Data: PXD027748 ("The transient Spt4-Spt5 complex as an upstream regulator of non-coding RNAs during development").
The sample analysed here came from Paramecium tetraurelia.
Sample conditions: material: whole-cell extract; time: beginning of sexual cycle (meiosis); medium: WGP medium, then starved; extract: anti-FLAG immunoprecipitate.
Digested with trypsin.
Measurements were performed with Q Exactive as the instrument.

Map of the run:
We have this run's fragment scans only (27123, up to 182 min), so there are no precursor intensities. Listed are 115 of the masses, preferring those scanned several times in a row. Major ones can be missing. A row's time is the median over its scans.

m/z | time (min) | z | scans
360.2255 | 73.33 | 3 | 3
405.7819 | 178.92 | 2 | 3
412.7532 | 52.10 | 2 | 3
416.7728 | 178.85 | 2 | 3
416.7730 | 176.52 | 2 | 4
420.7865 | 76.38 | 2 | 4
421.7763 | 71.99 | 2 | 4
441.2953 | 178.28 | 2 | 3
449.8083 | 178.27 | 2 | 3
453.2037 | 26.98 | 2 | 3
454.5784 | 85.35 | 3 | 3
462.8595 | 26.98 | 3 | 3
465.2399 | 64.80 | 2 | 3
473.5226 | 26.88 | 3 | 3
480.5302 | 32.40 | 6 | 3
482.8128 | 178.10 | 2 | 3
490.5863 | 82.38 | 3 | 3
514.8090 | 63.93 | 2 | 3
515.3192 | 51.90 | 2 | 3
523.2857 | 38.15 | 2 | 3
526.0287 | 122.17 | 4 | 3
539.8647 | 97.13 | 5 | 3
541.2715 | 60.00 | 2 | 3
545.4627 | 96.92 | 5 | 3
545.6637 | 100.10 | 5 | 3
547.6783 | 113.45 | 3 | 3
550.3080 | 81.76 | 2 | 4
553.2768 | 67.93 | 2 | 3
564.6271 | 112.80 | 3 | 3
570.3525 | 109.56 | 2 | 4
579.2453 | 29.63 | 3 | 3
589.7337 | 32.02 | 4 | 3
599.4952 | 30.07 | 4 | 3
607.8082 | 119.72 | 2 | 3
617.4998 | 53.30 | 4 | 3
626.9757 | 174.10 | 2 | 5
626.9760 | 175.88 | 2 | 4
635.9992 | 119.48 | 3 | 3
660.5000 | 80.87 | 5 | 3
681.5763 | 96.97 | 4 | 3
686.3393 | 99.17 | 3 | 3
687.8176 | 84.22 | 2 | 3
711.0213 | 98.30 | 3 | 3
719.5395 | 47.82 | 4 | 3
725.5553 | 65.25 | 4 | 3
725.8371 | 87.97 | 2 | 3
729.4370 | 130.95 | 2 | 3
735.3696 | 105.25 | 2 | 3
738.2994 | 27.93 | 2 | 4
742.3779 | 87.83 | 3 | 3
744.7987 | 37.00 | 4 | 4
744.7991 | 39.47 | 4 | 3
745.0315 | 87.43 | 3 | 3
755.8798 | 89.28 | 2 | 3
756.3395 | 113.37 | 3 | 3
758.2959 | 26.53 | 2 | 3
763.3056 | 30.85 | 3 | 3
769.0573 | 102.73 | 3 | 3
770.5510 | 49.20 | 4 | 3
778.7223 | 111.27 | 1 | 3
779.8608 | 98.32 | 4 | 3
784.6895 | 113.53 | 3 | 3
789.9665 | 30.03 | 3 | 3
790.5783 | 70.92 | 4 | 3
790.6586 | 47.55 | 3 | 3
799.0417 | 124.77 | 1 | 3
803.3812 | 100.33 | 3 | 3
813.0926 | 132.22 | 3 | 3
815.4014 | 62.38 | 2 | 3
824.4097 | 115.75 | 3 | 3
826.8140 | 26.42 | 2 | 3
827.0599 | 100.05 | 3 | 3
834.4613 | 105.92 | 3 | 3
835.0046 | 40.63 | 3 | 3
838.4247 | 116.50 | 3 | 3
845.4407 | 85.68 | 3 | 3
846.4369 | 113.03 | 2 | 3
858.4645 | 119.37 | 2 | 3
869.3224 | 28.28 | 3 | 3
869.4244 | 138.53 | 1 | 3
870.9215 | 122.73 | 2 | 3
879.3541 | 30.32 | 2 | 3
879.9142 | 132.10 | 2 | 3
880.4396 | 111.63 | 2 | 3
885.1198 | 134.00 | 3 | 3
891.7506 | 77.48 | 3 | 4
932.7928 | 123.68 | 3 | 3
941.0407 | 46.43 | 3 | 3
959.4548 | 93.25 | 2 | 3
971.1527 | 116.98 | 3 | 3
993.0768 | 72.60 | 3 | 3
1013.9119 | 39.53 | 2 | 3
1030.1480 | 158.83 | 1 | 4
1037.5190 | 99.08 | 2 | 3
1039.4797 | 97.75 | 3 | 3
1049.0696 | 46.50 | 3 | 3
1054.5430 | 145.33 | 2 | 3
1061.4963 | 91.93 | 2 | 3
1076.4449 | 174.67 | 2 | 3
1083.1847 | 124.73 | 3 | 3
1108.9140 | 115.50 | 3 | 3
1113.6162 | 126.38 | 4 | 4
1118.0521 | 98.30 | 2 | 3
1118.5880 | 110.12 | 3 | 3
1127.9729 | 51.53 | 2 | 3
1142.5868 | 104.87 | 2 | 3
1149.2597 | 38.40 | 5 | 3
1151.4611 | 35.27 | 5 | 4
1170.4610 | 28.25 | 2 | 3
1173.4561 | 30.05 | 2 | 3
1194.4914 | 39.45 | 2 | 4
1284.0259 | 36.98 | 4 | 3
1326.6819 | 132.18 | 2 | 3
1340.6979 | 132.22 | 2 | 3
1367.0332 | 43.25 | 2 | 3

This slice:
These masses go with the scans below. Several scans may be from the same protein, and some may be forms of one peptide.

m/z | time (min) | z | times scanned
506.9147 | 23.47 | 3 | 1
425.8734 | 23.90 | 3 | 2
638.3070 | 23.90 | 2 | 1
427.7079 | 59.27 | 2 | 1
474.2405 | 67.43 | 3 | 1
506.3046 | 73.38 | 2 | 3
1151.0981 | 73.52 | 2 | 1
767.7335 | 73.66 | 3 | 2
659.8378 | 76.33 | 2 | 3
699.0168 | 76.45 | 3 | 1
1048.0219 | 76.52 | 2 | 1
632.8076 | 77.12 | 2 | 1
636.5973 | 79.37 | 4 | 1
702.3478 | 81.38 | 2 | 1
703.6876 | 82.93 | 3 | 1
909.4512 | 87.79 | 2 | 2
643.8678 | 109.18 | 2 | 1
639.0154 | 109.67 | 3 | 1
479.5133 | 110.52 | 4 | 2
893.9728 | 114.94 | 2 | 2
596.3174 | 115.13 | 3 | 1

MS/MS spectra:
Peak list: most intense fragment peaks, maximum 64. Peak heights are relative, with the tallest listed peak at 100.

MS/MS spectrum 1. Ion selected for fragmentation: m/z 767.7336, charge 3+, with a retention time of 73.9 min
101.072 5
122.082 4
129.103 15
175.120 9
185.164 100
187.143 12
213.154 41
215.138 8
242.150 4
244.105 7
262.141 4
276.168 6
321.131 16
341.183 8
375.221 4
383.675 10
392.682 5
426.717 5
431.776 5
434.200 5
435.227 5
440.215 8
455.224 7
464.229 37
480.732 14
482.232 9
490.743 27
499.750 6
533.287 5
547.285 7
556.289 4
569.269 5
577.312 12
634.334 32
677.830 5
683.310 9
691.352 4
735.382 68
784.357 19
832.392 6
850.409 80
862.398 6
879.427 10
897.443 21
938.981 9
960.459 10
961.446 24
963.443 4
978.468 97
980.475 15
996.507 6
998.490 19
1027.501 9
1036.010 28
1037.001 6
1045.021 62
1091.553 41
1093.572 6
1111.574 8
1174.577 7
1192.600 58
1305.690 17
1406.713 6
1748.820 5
Match: IVPDKNNNTLTIQDTGIGMTR (0.99)
Source protein: Histidine kinase/HSP90-like ATPase domain-containing protein (GSPATT00027802001, A0BE04)
Peak identities:
m/z 185.16: a2
m/z 978.47: y9
m/z 850.41: y8
m/z 735.38: y7
m/z 1045.02: y19^2
m/z 1192.60: y11
m/z 1091.55: y10
m/z 464.23: y4
m/z 634.33: y6
m/z 1036.01: y19-H2O^2
m/z 961.45: y9-NH3
m/z 1305.69: y12
m/z 480.73: y9-H2O^2
m/z 187.14: int(TL-CO)
m/z 577.31: y5
m/z 960.46: y9-H2O
m/z 938.98: y17^2
m/z 683.31: int(PDKNNN)
m/z 175.12: y1
m/z 215.14: int(TL)
m/z 341.18: int(PDK)
m/z 455.22: int(PDKN)
m/z 832.39: y8-H2O
m/z 996.51: b9
m/z 276.17: y2
m/z 569.27: int(PDKNN)
m/z 101.07: Q immonium
m/z 242.15: int(IQ)

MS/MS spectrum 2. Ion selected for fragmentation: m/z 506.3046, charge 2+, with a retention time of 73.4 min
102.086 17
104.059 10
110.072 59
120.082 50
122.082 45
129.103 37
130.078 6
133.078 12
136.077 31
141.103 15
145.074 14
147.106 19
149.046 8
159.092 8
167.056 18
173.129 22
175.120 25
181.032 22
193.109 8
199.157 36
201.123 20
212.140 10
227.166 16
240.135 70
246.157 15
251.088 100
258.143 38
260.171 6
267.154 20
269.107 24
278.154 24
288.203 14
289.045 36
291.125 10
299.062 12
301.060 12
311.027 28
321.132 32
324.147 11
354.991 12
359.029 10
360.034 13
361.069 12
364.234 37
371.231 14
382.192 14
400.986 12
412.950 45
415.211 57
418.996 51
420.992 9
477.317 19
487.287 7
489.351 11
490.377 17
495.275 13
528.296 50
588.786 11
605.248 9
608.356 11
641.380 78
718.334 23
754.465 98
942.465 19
Match: GSIIILHMK (0.99)
Source protein: Histidine kinase/HSP90-like ATPase domain-containing protein (GSPATT00027802001, A0BE04)
Peak identities:
m/z 754.47: y6
m/z 641.38: y5
m/z 240.14: b3-H2O
m/z 110.07: H immonium
m/z 415.21: y3
m/z 528.30: y4
m/z 258.14: b3
m/z 129.10: y1-H2O
m/z 364.23: int(ILH)
m/z 278.15: y2
m/z 477.32: int(IILH)
m/z 382.19: int(LHM)
m/z 371.23: b4
m/z 495.28: int(ILHM)

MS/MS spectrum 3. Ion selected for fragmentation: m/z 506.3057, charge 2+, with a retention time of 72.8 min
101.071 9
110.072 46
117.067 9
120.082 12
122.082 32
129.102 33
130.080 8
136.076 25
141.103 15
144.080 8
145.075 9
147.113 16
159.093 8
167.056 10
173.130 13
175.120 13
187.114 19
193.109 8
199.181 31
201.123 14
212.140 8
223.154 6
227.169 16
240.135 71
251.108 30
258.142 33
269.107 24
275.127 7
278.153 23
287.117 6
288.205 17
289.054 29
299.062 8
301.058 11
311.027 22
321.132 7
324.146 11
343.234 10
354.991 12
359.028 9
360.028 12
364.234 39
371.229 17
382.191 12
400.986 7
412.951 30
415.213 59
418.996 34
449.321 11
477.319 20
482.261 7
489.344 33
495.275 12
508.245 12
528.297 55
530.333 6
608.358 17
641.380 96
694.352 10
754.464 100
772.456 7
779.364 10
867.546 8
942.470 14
Same precursor as scan 2. Shared peaks include that scan's b3, b4, y2, y3, y4, y5 and y6.
Match: GSIIILHMK (0.99)
Source protein: Histidine kinase/HSP90-like ATPase domain-containing protein (GSPATT00027802001, A0BE04)
Peak identities:
m/z 754.46: y6
m/z 641.38: y5
m/z 240.14: b3-H2O
m/z 415.21: y3
m/z 528.30: y4
m/z 110.07: H immonium
m/z 364.23: int(ILH)
m/z 129.10: y1-H2O
m/z 258.14: b3
m/z 269.11: int(HM)
m/z 278.15: y2
m/z 477.32: int(IILH)
m/z 371.23: b4
m/z 147.11: y1
m/z 201.12: int(SI)
m/z 173.13: int(SI-CO)
m/z 382.19: int(LHM)
m/z 495.28: int(ILHM)
m/z 343.23: a4
m/z 117.07: a2
m/z 867.55: y7

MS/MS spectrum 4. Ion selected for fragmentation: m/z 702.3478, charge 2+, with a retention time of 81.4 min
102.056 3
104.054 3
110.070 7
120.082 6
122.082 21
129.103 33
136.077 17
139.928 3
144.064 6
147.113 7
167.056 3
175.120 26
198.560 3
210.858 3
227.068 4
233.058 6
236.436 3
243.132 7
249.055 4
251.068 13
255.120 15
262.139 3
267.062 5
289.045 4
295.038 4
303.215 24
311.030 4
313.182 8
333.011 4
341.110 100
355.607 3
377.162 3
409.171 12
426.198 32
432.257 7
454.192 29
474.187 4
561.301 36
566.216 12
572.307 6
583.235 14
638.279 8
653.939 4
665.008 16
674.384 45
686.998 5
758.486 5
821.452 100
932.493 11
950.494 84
Match: [Gln->pyro-Glu]-QDNLEFLEEKR (0.90)
Source protein: Histidine kinase/HSP90-like ATPase domain-containing protein (GSPATT00027802001, A0BE04)
Peak identities:
m/z 821.45: y6
m/z 341.11: b3
m/z 950.49: y7
m/z 674.38: y5
m/z 561.30: y4
m/z 426.20: a4
m/z 454.19: b4
m/z 175.12: y1
m/z 303.22: y2
m/z 583.24: b5
m/z 566.22: b5-NH3
m/z 932.49: y7-H2O
m/z 243.13: int(LE)
m/z 432.26: y3
m/z 120.08: F immonium
m/z 227.07: b2
m/z 102.06: E immonium

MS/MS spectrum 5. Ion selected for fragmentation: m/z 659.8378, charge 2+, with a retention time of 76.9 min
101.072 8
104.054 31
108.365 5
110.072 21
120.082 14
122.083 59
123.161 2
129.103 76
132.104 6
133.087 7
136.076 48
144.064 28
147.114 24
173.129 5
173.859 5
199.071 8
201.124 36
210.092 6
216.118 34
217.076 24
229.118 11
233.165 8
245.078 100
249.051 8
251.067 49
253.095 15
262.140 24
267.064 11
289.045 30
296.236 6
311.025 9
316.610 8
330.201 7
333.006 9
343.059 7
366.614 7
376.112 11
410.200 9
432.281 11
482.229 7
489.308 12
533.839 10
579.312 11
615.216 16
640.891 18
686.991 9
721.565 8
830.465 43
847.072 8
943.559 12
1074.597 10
Match: DEMINNLGTIAK (0.99)
Source protein: Histidine kinase/HSP90-like ATPase domain-containing protein (GSPATT00027802001, A0BE04)
Peak identities:
m/z 245.08: b2
m/z 129.10: y1-H2O
m/z 830.47: y8
m/z 201.12: y2-NH3
m/z 104.05: M immonium
m/z 147.11: y1
m/z 489.31: y5
m/z 943.56: y9
m/z 376.11: b3
m/z 432.28: y4
m/z 1074.60: y10

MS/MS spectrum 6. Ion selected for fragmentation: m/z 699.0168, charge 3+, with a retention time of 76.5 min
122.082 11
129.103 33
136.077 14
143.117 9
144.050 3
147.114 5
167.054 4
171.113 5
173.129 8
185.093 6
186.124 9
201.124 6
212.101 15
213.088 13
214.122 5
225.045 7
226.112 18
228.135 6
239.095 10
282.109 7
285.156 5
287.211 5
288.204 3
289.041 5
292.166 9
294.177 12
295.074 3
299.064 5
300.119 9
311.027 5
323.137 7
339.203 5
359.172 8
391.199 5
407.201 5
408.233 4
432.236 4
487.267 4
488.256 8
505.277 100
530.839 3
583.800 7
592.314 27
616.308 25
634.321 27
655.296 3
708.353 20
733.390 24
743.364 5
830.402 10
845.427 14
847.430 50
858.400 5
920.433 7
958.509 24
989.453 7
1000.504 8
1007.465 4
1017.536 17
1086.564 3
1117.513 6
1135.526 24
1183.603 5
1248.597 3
Match: YKSITDPDSAGLNVEPNFK (0.99)
Source protein: Histidine kinase/HSP90-like ATPase domain-containing protein (GSPATT00027802001, A0BE04)
Peak identities:
m/z 505.28: y4
m/z 847.43: y7
m/z 129.10: y1-H2O
m/z 634.32: y5
m/z 616.31: y5-H2O
m/z 733.39: y6
m/z 1135.53: b11
m/z 708.35: b6
m/z 1017.54: y9
m/z 212.10: int(PN)
m/z 136.08: Y immonium
m/z 213.09: int(DP)
m/z 294.18: y2
m/z 830.40: y7-NH3
m/z 143.12: int(GL-CO)
m/z 292.17: b2
m/z 300.12: int(PDS)
m/z 173.13: int(SI-CO)
m/z 359.17: int(PNF)
m/z 488.26: y4-NH3
m/z 1000.50: y9-NH3
m/z 282.11: int(PDS-H2O)
m/z 920.43: b8
m/z 989.45: b9-H2O
m/z 201.12: int(SI)
m/z 228.14: int(LN)
m/z 1117.51: b11-H2O
m/z 185.09: int(DP-CO)
m/z 147.11: y1
m/z 171.11: int(GL)
m/z 391.20: y3-NH3
m/z 285.16: int(GLN)
m/z 1007.47: b9
m/z 487.27: y4-H2O
m/z 1248.60: b12

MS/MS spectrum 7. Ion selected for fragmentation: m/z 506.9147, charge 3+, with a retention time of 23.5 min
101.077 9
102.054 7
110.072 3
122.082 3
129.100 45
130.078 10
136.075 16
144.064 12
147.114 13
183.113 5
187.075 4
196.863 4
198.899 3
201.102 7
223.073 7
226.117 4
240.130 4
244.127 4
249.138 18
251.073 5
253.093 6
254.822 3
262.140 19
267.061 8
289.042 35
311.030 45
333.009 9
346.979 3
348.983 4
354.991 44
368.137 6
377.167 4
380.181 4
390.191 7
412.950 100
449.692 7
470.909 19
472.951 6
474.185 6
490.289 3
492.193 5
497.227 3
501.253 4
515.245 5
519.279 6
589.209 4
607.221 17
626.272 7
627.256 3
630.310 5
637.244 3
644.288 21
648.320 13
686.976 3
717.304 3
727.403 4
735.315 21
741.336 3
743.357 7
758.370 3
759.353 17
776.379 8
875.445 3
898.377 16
Match: KAEEGEVQEEKDK (0.99)
Source protein: Histidine kinase/HSP90-like ATPase domain-containing protein (GSPATT00027802001, A0BE04)
Peak identities:
m/z 644.29: b6
m/z 262.14: y2
m/z 759.35: y6-NH3
m/z 648.32: y5
m/z 147.11: y1
m/z 776.38: y6
m/z 102.05: E immonium
m/z 743.36: b7
m/z 519.28: y4
m/z 630.31: y5-H2O
m/z 183.11: b2-NH3
m/z 515.25: b5
m/z 380.18: y6-NH3^2
m/z 244.13: y2-H2O
m/z 627.26: b6-NH3
m/z 875.45: y7
m/z 758.37: y6-H2O

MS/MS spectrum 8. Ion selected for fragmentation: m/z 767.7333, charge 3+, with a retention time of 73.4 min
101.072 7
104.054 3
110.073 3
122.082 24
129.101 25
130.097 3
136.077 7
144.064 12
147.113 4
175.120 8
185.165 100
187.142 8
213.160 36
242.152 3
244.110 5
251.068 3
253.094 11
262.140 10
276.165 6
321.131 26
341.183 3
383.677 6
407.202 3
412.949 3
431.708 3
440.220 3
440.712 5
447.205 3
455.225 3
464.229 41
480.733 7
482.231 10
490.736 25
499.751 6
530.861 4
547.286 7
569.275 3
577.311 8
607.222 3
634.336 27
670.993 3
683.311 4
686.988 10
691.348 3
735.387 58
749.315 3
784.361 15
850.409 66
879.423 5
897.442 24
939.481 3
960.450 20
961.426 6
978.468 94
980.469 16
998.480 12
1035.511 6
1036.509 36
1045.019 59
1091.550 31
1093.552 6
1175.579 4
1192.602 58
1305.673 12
The same precursor as scan 1. Recurring here: scan 1's y6, y7, y8, y9, y10, y11, y12 and y19^2.
Match: IVPDKNNNTLTIQDTGIGMTR (0.99)
Source protein: Histidine kinase/HSP90-like ATPase domain-containing protein (GSPATT00027802001, A0BE04)
Peak identities:
m/z 185.17: a2
m/z 978.47: y9
m/z 850.41: y8
m/z 1045.02: y19^2
m/z 1192.60: y11
m/z 735.39: y7
m/z 464.23: y4
m/z 213.16: b2
m/z 1036.51: y19-NH3^2
m/z 1091.55: y10
m/z 634.34: y6
m/z 960.45: y9-H2O
m/z 1305.67: y12
m/z 175.12: y1
m/z 577.31: y5
m/z 480.73: y9-H2O^2
m/z 101.07: Q immonium
m/z 276.17: y2
m/z 683.31: int(PDKNNN)
m/z 1175.58: y11-NH3
m/z 104.05: M immonium
m/z 242.15: int(IQ)
m/z 407.20: y3
m/z 455.23: int(PDKN)
m/z 447.21: y4-NH3
m/z 341.18: int(PDK)
m/z 939.48: b18-NH3^2

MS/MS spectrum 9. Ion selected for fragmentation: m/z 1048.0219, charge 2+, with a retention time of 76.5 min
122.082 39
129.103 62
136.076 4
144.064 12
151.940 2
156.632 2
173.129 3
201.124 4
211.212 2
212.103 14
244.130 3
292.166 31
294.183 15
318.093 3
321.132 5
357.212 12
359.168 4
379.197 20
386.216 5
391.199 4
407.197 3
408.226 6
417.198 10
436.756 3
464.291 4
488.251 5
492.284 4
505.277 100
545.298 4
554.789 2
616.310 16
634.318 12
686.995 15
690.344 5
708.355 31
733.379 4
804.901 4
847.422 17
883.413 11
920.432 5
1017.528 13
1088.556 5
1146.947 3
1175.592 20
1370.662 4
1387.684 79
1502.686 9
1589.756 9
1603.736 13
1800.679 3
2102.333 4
Same neutral mass as scan 6, in a different charge state and at about the same time. Shared peaks include scan 6's b6, b8, y2, y4, y5, y6, y7 and y9.
Match: YKSITDPDSAGLNVEPNFK (0.99)
Source protein: Histidine kinase/HSP90-like ATPase domain-containing protein (GSPATT00027802001, A0BE04)
Peak identities:
m/z 505.28: y4
m/z 1387.68: y13
m/z 129.10: y1-H2O
m/z 708.36: b6
m/z 292.17: b2
m/z 1175.59: y11
m/z 379.20: b3
m/z 847.42: y7
m/z 616.31: y5-H2O
m/z 294.18: y2
m/z 212.10: int(PN)
m/z 1017.53: y9
m/z 1603.74: y15
m/z 634.32: y5
m/z 417.20: int(SITD)
m/z 1502.69: y14
m/z 408.23: y3
m/z 920.43: b8
m/z 488.25: y4-NH3
m/z 1088.56: y10
m/z 690.34: b6-H2O
m/z 359.17: int(PNF)
m/z 492.28: b4
m/z 201.12: int(SI)
m/z 733.38: y6
m/z 391.20: y3-NH3
m/z 1370.66: y13-NH3
m/z 136.08: Y immonium
m/z 173.13: int(SI-CO)

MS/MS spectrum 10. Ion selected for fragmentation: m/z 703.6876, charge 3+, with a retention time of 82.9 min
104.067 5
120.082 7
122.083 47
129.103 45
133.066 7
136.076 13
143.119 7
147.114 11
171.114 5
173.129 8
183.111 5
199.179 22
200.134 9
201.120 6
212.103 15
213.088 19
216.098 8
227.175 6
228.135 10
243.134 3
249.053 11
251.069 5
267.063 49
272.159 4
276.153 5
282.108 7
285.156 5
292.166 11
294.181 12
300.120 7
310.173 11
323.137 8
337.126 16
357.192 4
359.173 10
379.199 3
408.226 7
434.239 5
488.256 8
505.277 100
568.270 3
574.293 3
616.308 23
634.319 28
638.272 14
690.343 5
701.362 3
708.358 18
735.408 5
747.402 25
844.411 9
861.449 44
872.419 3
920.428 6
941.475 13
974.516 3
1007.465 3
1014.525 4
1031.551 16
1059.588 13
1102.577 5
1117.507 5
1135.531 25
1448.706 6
Match: YKSITDPDSAGLNIEPNFK (0.99)
Source protein: a variant or close relative of Histidine kinase/HSP90-like ATPase domain-containing protein (GSPATT00027802001, A0BE04)
Peak identities:
m/z 505.28: y4
m/z 129.10: y1-H2O
m/z 861.45: y7
m/z 634.32: y5
m/z 747.40: y6
m/z 1135.53: b11
m/z 616.31: y5-H2O
m/z 213.09: int(DP)
m/z 708.36: b6
m/z 1031.55: y9
m/z 212.10: int(PN)
m/z 136.08: Y immonium
m/z 294.18: y2
m/z 292.17: b2
m/z 147.11: y1
m/z 359.17: int(PNF)
m/z 228.14: int(LN)
m/z 844.41: y7-NH3
m/z 216.10: int(SAG)
m/z 488.26: y4-NH3
m/z 300.12: int(PDS)
m/z 120.08: F immonium
m/z 143.12: int(GL-CO)
m/z 408.23: y3
m/z 282.11: int(PDS-H2O)
m/z 920.43: b8
m/z 285.16: int(GLN)
m/z 690.34: b6-H2O
m/z 171.11: int(GL)
m/z 1117.51: b11-H2O
m/z 1102.58: y10
m/z 1014.53: y9-NH3
m/z 974.52: y8
m/z 568.27: b11^2
m/z 701.36: y13^2
m/z 379.20: b3
m/z 243.13: int(IE)
m/z 1007.47: b9

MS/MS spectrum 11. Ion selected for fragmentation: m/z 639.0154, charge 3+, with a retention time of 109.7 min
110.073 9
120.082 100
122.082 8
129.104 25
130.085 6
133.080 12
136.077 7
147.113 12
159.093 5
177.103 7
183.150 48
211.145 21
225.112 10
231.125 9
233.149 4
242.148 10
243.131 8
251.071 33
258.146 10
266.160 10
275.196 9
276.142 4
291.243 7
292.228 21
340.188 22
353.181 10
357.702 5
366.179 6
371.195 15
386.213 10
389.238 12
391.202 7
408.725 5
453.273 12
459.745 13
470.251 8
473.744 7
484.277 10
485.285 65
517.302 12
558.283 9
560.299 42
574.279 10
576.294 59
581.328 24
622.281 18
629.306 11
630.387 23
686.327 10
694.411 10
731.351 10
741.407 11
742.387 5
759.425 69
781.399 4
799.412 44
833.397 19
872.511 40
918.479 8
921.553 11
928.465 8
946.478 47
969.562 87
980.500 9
Match: KHSEFIGFPIELQIEK (0.99)
Source protein: Histidine kinase/HSP90-like ATPase domain-containing protein (GSPATT00027802001, A0BE04)
Peak identities:
m/z 120.08: F immonium
m/z 969.56: y8
m/z 759.43: y6
m/z 485.29: y8^2
m/z 183.15: int(PI-CO)
m/z 946.48: b8
m/z 799.41: b7
m/z 872.51: y7
m/z 129.10: y1-H2O
m/z 581.33: int(PIELQ)
m/z 630.39: y5
m/z 340.19: int(PIE)
m/z 211.15: int(PI)
m/z 371.20: int(ELQ)
m/z 389.24: y3
m/z 453.27: int(PIEL)
m/z 147.11: y1
m/z 517.30: y4
m/z 629.31: b5
m/z 741.41: y6-H2O
m/z 694.41: int(PIELQI)
m/z 484.28: int(IELQ)
m/z 258.15: y2-H2O
m/z 353.18: int(ELQ-H2O)
m/z 266.16: b2
m/z 110.07: H immonium
m/z 918.48: a8
m/z 928.47: b8-H2O
m/z 473.74: b8^2
m/z 177.10: b3^2
m/z 391.20: b7-H2O^2
m/z 130.09: y1-NH3
m/z 742.39: b6
m/z 781.40: b7-H2O

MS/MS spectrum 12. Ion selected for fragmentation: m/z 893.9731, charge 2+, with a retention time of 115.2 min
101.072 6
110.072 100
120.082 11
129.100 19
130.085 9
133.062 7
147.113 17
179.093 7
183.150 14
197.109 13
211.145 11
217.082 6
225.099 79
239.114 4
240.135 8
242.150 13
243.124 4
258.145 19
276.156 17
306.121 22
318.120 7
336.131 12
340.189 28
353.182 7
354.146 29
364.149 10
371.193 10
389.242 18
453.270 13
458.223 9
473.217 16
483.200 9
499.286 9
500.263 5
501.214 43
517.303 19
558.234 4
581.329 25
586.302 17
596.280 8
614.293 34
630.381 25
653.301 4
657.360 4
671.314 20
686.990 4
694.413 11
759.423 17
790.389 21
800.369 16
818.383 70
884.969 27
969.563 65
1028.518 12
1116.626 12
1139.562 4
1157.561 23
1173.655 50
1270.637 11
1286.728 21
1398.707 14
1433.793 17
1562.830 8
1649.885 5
Compared with scan 11, the neutral mass is about 128.09 Da lighter. The peaks in common include scan 11's y1, y3, y4, y5, y6 and y8. Shifted by that mass: that scan's b5 to 501.21 (b4 here), b6 to 614.29 (b5 here), b7 to 671.31 (b6 here), b8 to 818.38 (b7 here).
Match: HSEFIGFPIELQIEK (0.99)
Source protein: Histidine kinase/HSP90-like ATPase domain-containing protein (GSPATT00027802001, A0BE04)
Peak identities:
m/z 110.07: H immonium
m/z 225.10: b2
m/z 818.38: b7
m/z 969.56: y8
m/z 1173.66: y10
m/z 501.21: b4
m/z 614.29: b5
m/z 354.15: b3
m/z 340.19: int(PIE)
m/z 884.97: prec-H2O^2
m/z 581.33: int(PIELQ)
m/z 630.38: y5
m/z 1157.56: b10
m/z 790.39: a7
m/z 1286.73: y11
m/z 671.31: b6
m/z 517.30: y4
m/z 258.15: y2-H2O
m/z 389.24: y3
m/z 147.11: y1
m/z 759.42: y6
m/z 586.30: a5
m/z 276.16: y2
m/z 1433.79: y12
m/z 800.37: b7-H2O
m/z 473.22: a4
m/z 1398.71: b12
m/z 183.15: int(PI-CO)
m/z 242.15: int(LQ)
m/z 453.27: int(PIEL)
m/z 1028.52: b9
m/z 336.13: b3-H2O
m/z 1116.63: y9
m/z 1270.64: b11
m/z 211.15: int(PI)
m/z 120.08: F immonium
m/z 694.41: int(PIELQI)
m/z 364.15: int(SEF)
m/z 371.19: int(ELQ)
m/z 499.29: y4-H2O
m/z 458.22: b8^2
m/z 483.20: b4-H2O
m/z 130.09: y1-NH3
m/z 596.28: b5-H2O
m/z 1562.83: y13
m/z 353.18: int(ELQ-H2O)
m/z 217.08: int(SE)
m/z 101.07: Q immonium
m/z 500.26: y4-NH3
m/z 1649.89: y14
m/z 653.30: b6-H2O
m/z 1139.56: b10-H2O

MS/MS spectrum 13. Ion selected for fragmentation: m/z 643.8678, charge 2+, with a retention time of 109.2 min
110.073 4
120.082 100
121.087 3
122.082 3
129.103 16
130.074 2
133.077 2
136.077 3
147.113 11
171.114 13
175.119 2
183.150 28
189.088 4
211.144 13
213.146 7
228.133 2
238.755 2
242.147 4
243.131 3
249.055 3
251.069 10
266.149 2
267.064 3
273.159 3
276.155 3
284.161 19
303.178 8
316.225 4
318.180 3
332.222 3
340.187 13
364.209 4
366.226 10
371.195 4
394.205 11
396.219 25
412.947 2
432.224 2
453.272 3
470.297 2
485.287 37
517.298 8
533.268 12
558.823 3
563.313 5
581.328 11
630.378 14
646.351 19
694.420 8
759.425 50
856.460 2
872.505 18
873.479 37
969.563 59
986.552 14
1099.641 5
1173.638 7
Compared with scan 12, this peptide measures about 500.21 Da lighter. Shared peaks include that scan's y1, y2, y4, y5, y6, y8 and y10. Moved by the same mass: scan 12's b7 to 318.18 (b3 here).
Match: IGFPIELQIEK (0.90)
Source protein: Histidine kinase/HSP90-like ATPase domain-containing protein (GSPATT00027802001, A0BE04)
Peak identities:
m/z 120.08: F immonium
m/z 969.56: y8
m/z 759.43: y6
m/z 485.29: y8^2
m/z 183.15: int(PI-CO)
m/z 872.51: y7
m/z 129.10: y1-H2O
m/z 630.38: y5
m/z 340.19: int(PIE)
m/z 171.11: b2
m/z 211.14: int(PI)
m/z 581.33: int(PIELQ)
m/z 147.11: y1
m/z 517.30: y4
m/z 1173.64: y10
m/z 371.20: int(ELQ)
m/z 558.82: y9^2
m/z 276.16: y2
m/z 453.27: int(PIEL)
m/z 121.09: F immonium iso1
m/z 318.18: b3

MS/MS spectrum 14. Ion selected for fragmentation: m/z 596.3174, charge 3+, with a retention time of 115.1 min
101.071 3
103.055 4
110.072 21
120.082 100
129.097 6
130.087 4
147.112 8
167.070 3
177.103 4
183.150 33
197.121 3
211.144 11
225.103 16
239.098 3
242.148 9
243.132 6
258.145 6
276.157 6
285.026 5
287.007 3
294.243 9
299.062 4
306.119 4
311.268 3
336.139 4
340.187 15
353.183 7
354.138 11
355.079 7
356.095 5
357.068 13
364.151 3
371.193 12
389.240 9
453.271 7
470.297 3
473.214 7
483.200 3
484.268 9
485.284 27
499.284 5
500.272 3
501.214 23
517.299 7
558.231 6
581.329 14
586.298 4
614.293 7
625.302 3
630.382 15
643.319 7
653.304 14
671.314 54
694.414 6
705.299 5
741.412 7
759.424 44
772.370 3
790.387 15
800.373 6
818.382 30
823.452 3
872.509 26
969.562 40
The same neutral mass as scan 12, in a different charge state and at about the same time. Shared peaks include scan 12's b7, y1, y2, y3, y4, y5, y6 and y8.
Match: HSEFIGFPIELQIEK (0.99)
Source protein: Histidine kinase/HSP90-like ATPase domain-containing protein (GSPATT00027802001, A0BE04)
Peak identities:
m/z 120.08: F immonium
m/z 671.31: b6
m/z 759.42: y6
m/z 969.56: y8
m/z 183.15: int(PI-CO)
m/z 818.38: b7
m/z 485.28: y8^2
m/z 872.51: y7
m/z 501.21: b4
m/z 110.07: H immonium
m/z 630.38: y5
m/z 340.19: int(PIE)
m/z 790.39: a7
m/z 581.33: int(PIELQ)
m/z 653.30: b6-H2O
m/z 371.19: int(ELQ)
m/z 211.14: int(PI)
m/z 354.14: b3
m/z 389.24: y3
m/z 242.15: int(LQ)
m/z 147.11: y1
m/z 453.27: int(PIEL)
m/z 517.30: y4
m/z 353.18: int(ELQ-H2O)
m/z 643.32: a6
m/z 614.29: b5
m/z 741.41: y6-H2O
m/z 473.21: a4
m/z 800.37: b7-H2O
m/z 276.16: y2
m/z 694.41: int(PIELQI)
m/z 258.15: y2-H2O
m/z 243.13: int(IE)
m/z 499.28: y4-H2O
m/z 586.30: a5
m/z 130.09: y1-NH3
m/z 101.07: Q immonium
m/z 483.20: b4-H2O
m/z 500.27: y4-NH3
m/z 364.15: int(SEF)

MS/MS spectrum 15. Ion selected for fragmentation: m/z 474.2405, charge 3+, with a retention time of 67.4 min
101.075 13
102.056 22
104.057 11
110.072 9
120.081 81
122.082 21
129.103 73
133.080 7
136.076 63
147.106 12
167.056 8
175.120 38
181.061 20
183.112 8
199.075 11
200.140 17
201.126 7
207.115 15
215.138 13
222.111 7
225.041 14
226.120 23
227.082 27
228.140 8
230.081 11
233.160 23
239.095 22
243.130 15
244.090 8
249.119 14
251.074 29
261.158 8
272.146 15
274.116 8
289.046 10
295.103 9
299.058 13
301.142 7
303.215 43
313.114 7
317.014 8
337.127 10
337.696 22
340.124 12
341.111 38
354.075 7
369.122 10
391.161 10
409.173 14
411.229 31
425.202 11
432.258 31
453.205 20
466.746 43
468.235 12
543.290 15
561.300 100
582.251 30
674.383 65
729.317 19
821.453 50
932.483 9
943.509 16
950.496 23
Relative to scan 4, this peptide measures about 17.02 Da heavier. Recurring here: that scan's y1, y2, y3, y4, y5, y6 and y7.
Match: QDNLEFLEEKR (0.99)
Source protein: Histidine kinase/HSP90-like ATPase domain-containing protein (GSPATT00027802001, A0BE04)
Peak identities:
m/z 561.30: y4
m/z 120.08: F immonium
m/z 674.38: y5
m/z 821.45: y6
m/z 466.75: y7-H2O^2
m/z 303.22: y2
m/z 175.12: y1
m/z 341.11: b3-NH3
m/z 411.23: y6^2
m/z 432.26: y3
m/z 582.25: b5-H2O
m/z 950.50: y7
m/z 337.70: y5^2
m/z 102.06: E immonium
m/z 453.21: b4-H2O
m/z 729.32: b6-H2O
m/z 543.29: y4-H2O
m/z 272.15: y4-H2O^2
m/z 340.12: b3-H2O
m/z 468.24: prec-H2O^3
m/z 932.48: y7-H2O

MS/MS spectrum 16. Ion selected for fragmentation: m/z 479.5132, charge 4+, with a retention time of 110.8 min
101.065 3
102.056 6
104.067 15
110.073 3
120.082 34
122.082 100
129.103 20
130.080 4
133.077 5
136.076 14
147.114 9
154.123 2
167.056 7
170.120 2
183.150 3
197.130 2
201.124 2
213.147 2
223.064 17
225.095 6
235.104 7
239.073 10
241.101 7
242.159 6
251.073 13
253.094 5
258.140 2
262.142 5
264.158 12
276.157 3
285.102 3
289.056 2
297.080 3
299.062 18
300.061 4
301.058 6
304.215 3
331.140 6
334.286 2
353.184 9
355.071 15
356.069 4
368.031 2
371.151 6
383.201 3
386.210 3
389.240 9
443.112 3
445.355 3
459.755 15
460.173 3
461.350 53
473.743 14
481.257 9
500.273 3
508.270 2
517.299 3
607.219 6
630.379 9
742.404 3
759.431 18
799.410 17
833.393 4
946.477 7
The same neutral mass as scan 11, at another charge. Recurring here: that scan's b7, b8, b8^2, y1, y3, y4, y5 and y6.
Match: KHSEFIGFPIELQIEK (0.99)
Source protein: Histidine kinase/HSP90-like ATPase domain-containing protein (GSPATT00027802001, A0BE04)
Peak identities:
m/z 120.08: F immonium
m/z 129.10: y1-H2O
m/z 759.43: y6
m/z 799.41: b7
m/z 473.74: b8^2
m/z 389.24: y3
m/z 630.38: y5
m/z 147.11: y1
m/z 946.48: b8
m/z 102.06: E immonium
m/z 386.21: b10^3
m/z 742.40: y6-NH3
m/z 110.07: H immonium
m/z 500.27: y4-NH3
m/z 276.16: y2
m/z 517.30: y4

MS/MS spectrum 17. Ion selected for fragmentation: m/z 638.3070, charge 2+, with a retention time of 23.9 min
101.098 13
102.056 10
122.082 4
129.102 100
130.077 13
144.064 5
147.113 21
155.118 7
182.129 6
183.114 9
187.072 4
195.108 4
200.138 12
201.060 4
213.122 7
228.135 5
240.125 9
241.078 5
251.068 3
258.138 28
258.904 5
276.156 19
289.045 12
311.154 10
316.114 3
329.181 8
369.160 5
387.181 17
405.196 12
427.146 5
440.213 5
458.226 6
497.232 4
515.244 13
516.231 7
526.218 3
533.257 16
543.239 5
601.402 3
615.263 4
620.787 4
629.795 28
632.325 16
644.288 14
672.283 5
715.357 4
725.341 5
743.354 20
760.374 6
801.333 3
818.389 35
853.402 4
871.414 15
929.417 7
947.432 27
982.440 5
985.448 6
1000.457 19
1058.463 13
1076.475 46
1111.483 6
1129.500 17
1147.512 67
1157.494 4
Against scan 7, the neutral mass is about 243.12 Da lighter. Shared peaks include scan 7's b5, b6, b7 and y1. Shifted by that mass: scan 7's y4 to 276.16 (y2 here), y5 to 405.20 (y3 here), y6 to 533.26 (y4 here), y7 to 632.33 (y5 here).
Match: KAEEGEVQEEK (0.99)
Source protein: Histidine kinase/HSP90-like ATPase domain-containing protein (GSPATT00027802001, A0BE04)
Peak identities:
m/z 129.10: y1-H2O
m/z 1147.51: y10
m/z 1076.48: y9
m/z 818.39: y7
m/z 629.80: prec-NH3^2
m/z 947.43: y8
m/z 147.11: y1
m/z 743.35: b7
m/z 276.16: y2
m/z 1000.46: b9
m/z 1129.50: b10
m/z 632.33: y5
m/z 533.26: y4
m/z 871.41: b8
m/z 644.29: b6
m/z 515.24: b5
m/z 1058.46: y9-H2O
m/z 200.14: b2
m/z 405.20: y3
m/z 102.06: E immonium
m/z 183.11: b2-NH3
m/z 329.18: b3
m/z 516.23: y4-NH3
m/z 929.42: y8-H2O
m/z 458.23: b4
m/z 1111.48: b10-H2O
m/z 182.13: b2-H2O
m/z 982.44: b9-H2O
m/z 440.21: b4-H2O
m/z 725.34: b7-H2O
m/z 228.14: int(VQ)
m/z 715.36: a7
m/z 187.07: int(EG)
m/z 497.23: b5-H2O
m/z 853.40: b8-H2O
m/z 316.11: int(EEG)

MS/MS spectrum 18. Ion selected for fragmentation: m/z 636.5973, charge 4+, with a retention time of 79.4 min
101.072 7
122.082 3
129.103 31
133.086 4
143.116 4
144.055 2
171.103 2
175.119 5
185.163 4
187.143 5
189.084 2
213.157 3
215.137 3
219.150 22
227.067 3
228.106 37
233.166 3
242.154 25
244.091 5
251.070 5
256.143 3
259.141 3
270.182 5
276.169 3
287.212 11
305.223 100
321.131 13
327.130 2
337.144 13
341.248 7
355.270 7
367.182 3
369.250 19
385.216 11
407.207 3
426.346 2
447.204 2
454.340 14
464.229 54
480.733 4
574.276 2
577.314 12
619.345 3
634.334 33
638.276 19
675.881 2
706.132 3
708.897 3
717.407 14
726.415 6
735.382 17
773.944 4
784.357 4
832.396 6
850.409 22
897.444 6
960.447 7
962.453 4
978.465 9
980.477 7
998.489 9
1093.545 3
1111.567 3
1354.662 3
Match: IKIVPDKNNNTLTIQDTGIGMTR via the M+1 peak (0.99)
Source protein: Histidine kinase/HSP90-like ATPase domain-containing protein (GSPATT00027802001, A0BE04)
Peak identities:
m/z 464.23: y4
m/z 634.33: y6
m/z 850.41: y8
m/z 735.38: y7
m/z 454.34: b4
m/z 717.41: b13-H2O^2
m/z 577.31: y5
m/z 978.47: y9
m/z 101.07: Q immonium
m/z 355.27: b3
m/z 726.42: b13^2
m/z 832.40: y8-H2O
m/z 175.12: y1
m/z 480.73: y9-H2O^2
m/z 619.35: b11^2
m/z 276.17: y2
m/z 407.21: y3
m/z 259.14: y2-NH3
m/z 447.20: y4-NH3
m/z 426.35: a4

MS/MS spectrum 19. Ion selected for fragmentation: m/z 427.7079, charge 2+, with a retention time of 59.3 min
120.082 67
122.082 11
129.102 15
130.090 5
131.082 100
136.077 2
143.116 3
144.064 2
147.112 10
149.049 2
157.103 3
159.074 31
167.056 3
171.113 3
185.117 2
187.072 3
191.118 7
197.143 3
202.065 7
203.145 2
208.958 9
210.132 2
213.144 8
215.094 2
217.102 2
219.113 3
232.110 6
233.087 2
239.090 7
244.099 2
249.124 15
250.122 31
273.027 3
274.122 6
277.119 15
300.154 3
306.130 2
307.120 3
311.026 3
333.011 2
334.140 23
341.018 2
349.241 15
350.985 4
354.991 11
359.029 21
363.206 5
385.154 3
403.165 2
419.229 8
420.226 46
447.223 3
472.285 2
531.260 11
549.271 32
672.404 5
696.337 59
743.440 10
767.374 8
Match: SAFEGLCK (0.99)
Source protein: a variant or close relative of Histidine kinase/HSP90-like ATPase domain-containing protein (GSPATT00027802001, A0BE04)
Peak identities:
m/z 131.08: a2
m/z 120.08: F immonium
m/z 696.34: y6
m/z 420.23: y4
m/z 549.27: y5
m/z 250.12: y2
m/z 159.07: b2
m/z 334.14: int(FEG)
m/z 129.10: y1-H2O
m/z 277.12: int(FE)
m/z 249.12: int(FE-CO)
m/z 531.26: y5-H2O
m/z 147.11: y1
m/z 767.37: y7
m/z 191.12: int(AF-CO)
m/z 232.11: y2-H2O
m/z 274.12: int(GLC)
m/z 363.21: y3
m/z 187.07: int(EG)
m/z 300.15: int(EGL)
m/z 171.11: int(GL)
m/z 447.22: int(FEGL)
m/z 219.11: int(AF)
m/z 217.10: int(LC)
m/z 403.17: int(EGLC)

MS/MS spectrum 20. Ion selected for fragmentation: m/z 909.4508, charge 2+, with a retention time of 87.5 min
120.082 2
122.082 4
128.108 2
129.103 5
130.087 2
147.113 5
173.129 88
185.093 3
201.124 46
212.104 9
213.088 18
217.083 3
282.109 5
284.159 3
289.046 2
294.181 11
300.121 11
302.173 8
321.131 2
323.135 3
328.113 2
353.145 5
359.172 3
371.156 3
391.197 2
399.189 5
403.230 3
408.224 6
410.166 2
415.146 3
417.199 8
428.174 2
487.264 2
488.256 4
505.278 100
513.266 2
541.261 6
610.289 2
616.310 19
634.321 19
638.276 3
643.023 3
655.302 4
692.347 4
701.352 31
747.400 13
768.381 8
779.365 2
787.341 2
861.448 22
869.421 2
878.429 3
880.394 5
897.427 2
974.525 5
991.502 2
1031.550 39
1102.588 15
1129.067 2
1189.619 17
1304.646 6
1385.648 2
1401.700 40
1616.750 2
Compared with scan 10, this peptide measures about 291.15 Da lighter. The peaks in common include scan 10's y4, y5, y6, y7, y8, y9, y10 and y13^2. Shifted by that mass: that scan's b6 to 417.20 (b4 here).
Match: SITDPDSAGLNIEPNFK (0.99)
Source protein: a variant or close relative of Histidine kinase/HSP90-like ATPase domain-containing protein (GSPATT00027802001, A0BE04)
Peak identities:
m/z 505.28: y4
m/z 173.13: a2
m/z 201.12: b2
m/z 1401.70: y13
m/z 1031.55: y9
m/z 701.35: y13^2
m/z 861.45: y7
m/z 616.31: y5-H2O
m/z 634.32: y5
m/z 213.09: int(DP)
m/z 1189.62: y11
m/z 1102.59: y10
m/z 747.40: y6
m/z 300.12: int(PDS)
m/z 294.18: y2
m/z 212.10: int(PN)
m/z 417.20: b4
m/z 302.17: b3
m/z 1304.65: y12
m/z 541.26: int(PDSAGL)
m/z 408.22: y3
m/z 399.19: b4-H2O
m/z 129.10: y1-H2O
m/z 282.11: int(PDS-H2O)
m/z 147.11: y1
m/z 974.53: y8
m/z 692.35: y13-H2O^2
m/z 488.26: y4-NH3
m/z 359.17: int(PNF)
m/z 371.16: int(PDSA)
m/z 185.09: int(DP-CO)
m/z 284.16: b3-H2O
m/z 415.15: int(DPDS)
m/z 217.08: int(TD)
m/z 391.20: y3-NH3
m/z 130.09: y1-NH3
m/z 787.34: b8
m/z 328.11: int(DPD)
m/z 428.17: int(PDSAG)
m/z 487.26: y4-H2O
m/z 120.08: F immonium

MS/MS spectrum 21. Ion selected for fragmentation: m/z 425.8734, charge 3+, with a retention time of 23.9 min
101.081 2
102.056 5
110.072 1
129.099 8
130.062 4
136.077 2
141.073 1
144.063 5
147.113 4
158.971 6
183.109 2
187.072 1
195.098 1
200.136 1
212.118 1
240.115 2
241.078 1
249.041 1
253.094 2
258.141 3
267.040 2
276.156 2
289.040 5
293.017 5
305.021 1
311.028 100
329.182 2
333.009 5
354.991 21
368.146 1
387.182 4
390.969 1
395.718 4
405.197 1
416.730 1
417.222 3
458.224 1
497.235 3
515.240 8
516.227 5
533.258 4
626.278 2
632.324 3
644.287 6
The same neutral mass as scan 17, in a different charge state and at about the same time. Recurring here: that scan's b4, b5, b6, y1, y2, y3, y4 and y5.
Match: KAEEGEVQEEK (0.99)
Source protein: Histidine kinase/HSP90-like ATPase domain-containing protein (GSPATT00027802001, A0BE04)
Peak identities:
m/z 515.24: b5
m/z 644.29: b6
m/z 516.23: y4-NH3
m/z 102.06: E immonium
m/z 387.18: y3-H2O
m/z 533.26: y4
m/z 147.11: y1
m/z 632.32: y5
m/z 258.14: y2-H2O
m/z 497.24: b5-H2O
m/z 183.11: b2-NH3
m/z 276.16: y2
m/z 626.28: b6-H2O
m/z 329.18: b3
m/z 405.20: y3
m/z 458.22: b4
m/z 200.14: b2

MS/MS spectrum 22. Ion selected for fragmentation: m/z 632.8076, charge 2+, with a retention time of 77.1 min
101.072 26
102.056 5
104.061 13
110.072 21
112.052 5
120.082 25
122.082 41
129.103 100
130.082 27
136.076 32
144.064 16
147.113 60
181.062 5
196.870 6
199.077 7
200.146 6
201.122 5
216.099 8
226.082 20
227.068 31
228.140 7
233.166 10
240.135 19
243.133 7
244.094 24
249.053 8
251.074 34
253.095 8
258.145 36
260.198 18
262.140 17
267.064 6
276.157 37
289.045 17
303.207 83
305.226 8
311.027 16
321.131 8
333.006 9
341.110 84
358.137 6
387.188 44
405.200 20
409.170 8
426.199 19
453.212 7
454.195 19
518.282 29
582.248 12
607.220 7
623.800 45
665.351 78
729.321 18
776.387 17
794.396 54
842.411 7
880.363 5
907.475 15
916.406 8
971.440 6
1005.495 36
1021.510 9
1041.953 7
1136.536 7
Relative to scan 15, the neutral mass is about 156.10 Da lighter. Moved by the same mass: scan 15's y2 to 147.11 (y1 here), y3 to 276.16 (y2 here), y4 to 405.20 (y3 here), y5 to 518.28 (y4 here), y6 to 665.35 (y5 here).
Match: QDNLEFLEEK (0.99)
Source protein: Histidine kinase/HSP90-like ATPase domain-containing protein (GSPATT00027802001, A0BE04)
Peak identities:
m/z 129.10: y1-H2O
m/z 341.11: b3-NH3
m/z 665.35: y5
m/z 147.11: y1
m/z 794.40: y6
m/z 623.80: prec-H2O^2
m/z 387.19: y3-H2O
m/z 276.16: y2
m/z 258.15: y2-H2O
m/z 227.07: b2-NH3
m/z 518.28: y4
m/z 101.07: a1
m/z 120.08: F immonium
m/z 244.09: b2
m/z 405.20: y3
m/z 226.08: b2-H2O
m/z 454.20: b4-NH3
m/z 729.32: b6-H2O
m/z 776.39: y6-H2O
m/z 907.48: y7
m/z 582.25: b5-H2O
m/z 216.10: a2
m/z 453.21: b4-H2O
m/z 243.13: int(LE)
m/z 842.41: b7-H2O
m/z 358.14: b3
m/z 971.44: b8-H2O
m/z 102.06: E immonium

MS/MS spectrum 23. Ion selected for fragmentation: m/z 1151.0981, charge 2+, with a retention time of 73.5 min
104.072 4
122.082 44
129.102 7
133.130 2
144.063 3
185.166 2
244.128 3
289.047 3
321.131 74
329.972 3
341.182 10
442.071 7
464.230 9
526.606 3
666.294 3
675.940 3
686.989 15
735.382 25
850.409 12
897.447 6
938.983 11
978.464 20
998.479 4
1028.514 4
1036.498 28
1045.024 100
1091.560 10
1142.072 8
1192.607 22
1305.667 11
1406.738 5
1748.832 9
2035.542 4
The same neutral mass as scan 1, at another charge and at about the same time. Recurring here: scan 1's y7, y8, y9, y10, y11, y12, y17^2 and y19^2.
Match: IVPDKNNNTLTIQDTGIGMTR (0.99)
Source protein: Histidine kinase/HSP90-like ATPase domain-containing protein (GSPATT00027802001, A0BE04)
Peak identities:
m/z 1045.02: y19^2
m/z 1036.50: y19-NH3^2
m/z 735.38: y7
m/z 1192.61: y11
m/z 978.46: y9
m/z 850.41: y8
m/z 1305.67: y12
m/z 938.98: y17^2
m/z 341.18: int(PDK)
m/z 1091.56: y10
m/z 1748.83: y16
m/z 464.23: y4
m/z 1406.74: y13
m/z 244.13: int(DK)
m/z 185.17: a2

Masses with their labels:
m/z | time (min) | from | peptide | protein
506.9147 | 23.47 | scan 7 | KAEEGEVQEEKDK | Histidine kinase/HSP90-like ATPase domain-containing protein (A0BE04)
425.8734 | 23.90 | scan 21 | KAEEGEVQEEK | Histidine kinase/HSP90-like ATPase domain-containing protein (A0BE04)
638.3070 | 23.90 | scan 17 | KAEEGEVQEEK | Histidine kinase/HSP90-like ATPase domain-containing protein (A0BE04)
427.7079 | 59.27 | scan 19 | SAFEGLCK | a variant or close relative of Histidine kinase/HSP90-like ATPase domain-containing protein (A0BE04)
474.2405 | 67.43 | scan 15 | QDNLEFLEEKR | Histidine kinase/HSP90-like ATPase domain-containing protein (A0BE04)
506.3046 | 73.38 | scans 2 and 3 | GSIIILHMK | Histidine kinase/HSP90-like ATPase domain-containing protein (A0BE04)
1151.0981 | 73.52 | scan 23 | IVPDKNNNTLTIQDTGIGMTR | Histidine kinase/HSP90-like ATPase domain-containing protein (A0BE04)
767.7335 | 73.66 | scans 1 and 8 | IVPDKNNNTLTIQDTGIGMTR | Histidine kinase/HSP90-like ATPase domain-containing protein (A0BE04)
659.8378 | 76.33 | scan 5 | DEMINNLGTIAK | Histidine kinase/HSP90-like ATPase domain-containing protein (A0BE04)
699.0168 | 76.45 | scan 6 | YKSITDPDSAGLNVEPNFK | Histidine kinase/HSP90-like ATPase domain-containing protein (A0BE04)
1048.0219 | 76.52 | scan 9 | YKSITDPDSAGLNVEPNFK | Histidine kinase/HSP90-like ATPase domain-containing protein (A0BE04)
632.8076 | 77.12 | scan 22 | QDNLEFLEEK | Histidine kinase/HSP90-like ATPase domain-containing protein (A0BE04)
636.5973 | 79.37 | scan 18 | IKIVPDKNNNTLTIQDTGIGMTR via the M+1 peak | Histidine kinase/HSP90-like ATPase domain-containing protein (A0BE04)
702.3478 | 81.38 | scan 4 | [Gln->pyro-Glu]-QDNLEFLEEKR | Histidine kinase/HSP90-like ATPase domain-containing protein (A0BE04)
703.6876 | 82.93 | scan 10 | YKSITDPDSAGLNIEPNFK | a variant or close relative of Histidine kinase/HSP90-like ATPase domain-containing protein (A0BE04)
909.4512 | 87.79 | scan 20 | SITDPDSAGLNIEPNFK | a variant or close relative of Histidine kinase/HSP90-like ATPase domain-containing protein (A0BE04)
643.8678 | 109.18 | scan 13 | IGFPIELQIEK | Histidine kinase/HSP90-like ATPase domain-containing protein (A0BE04)
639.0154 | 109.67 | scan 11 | KHSEFIGFPIELQIEK | Histidine kinase/HSP90-like ATPase domain-containing protein (A0BE04)
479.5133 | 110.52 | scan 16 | KHSEFIGFPIELQIEK | Histidine kinase/HSP90-like ATPase domain-containing protein (A0BE04)
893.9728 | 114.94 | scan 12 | HSEFIGFPIELQIEK | Histidine kinase/HSP90-like ATPase domain-containing protein (A0BE04)
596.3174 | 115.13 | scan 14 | HSEFIGFPIELQIEK | Histidine kinase/HSP90-like ATPase domain-containing protein (A0BE04)

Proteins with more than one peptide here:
- Scans 1, 2, 3, 4, 5, 6, 7, 8, 9, 10, 11, 12, 13, 14, 15, 16, 17, 18, 19, 20, 21, 22 and 23: 15 peptides of Histidine kinase/HSP90-like ATPase domain-containing protein (GSPATT00027802001, A0BE04) or of its close relatives.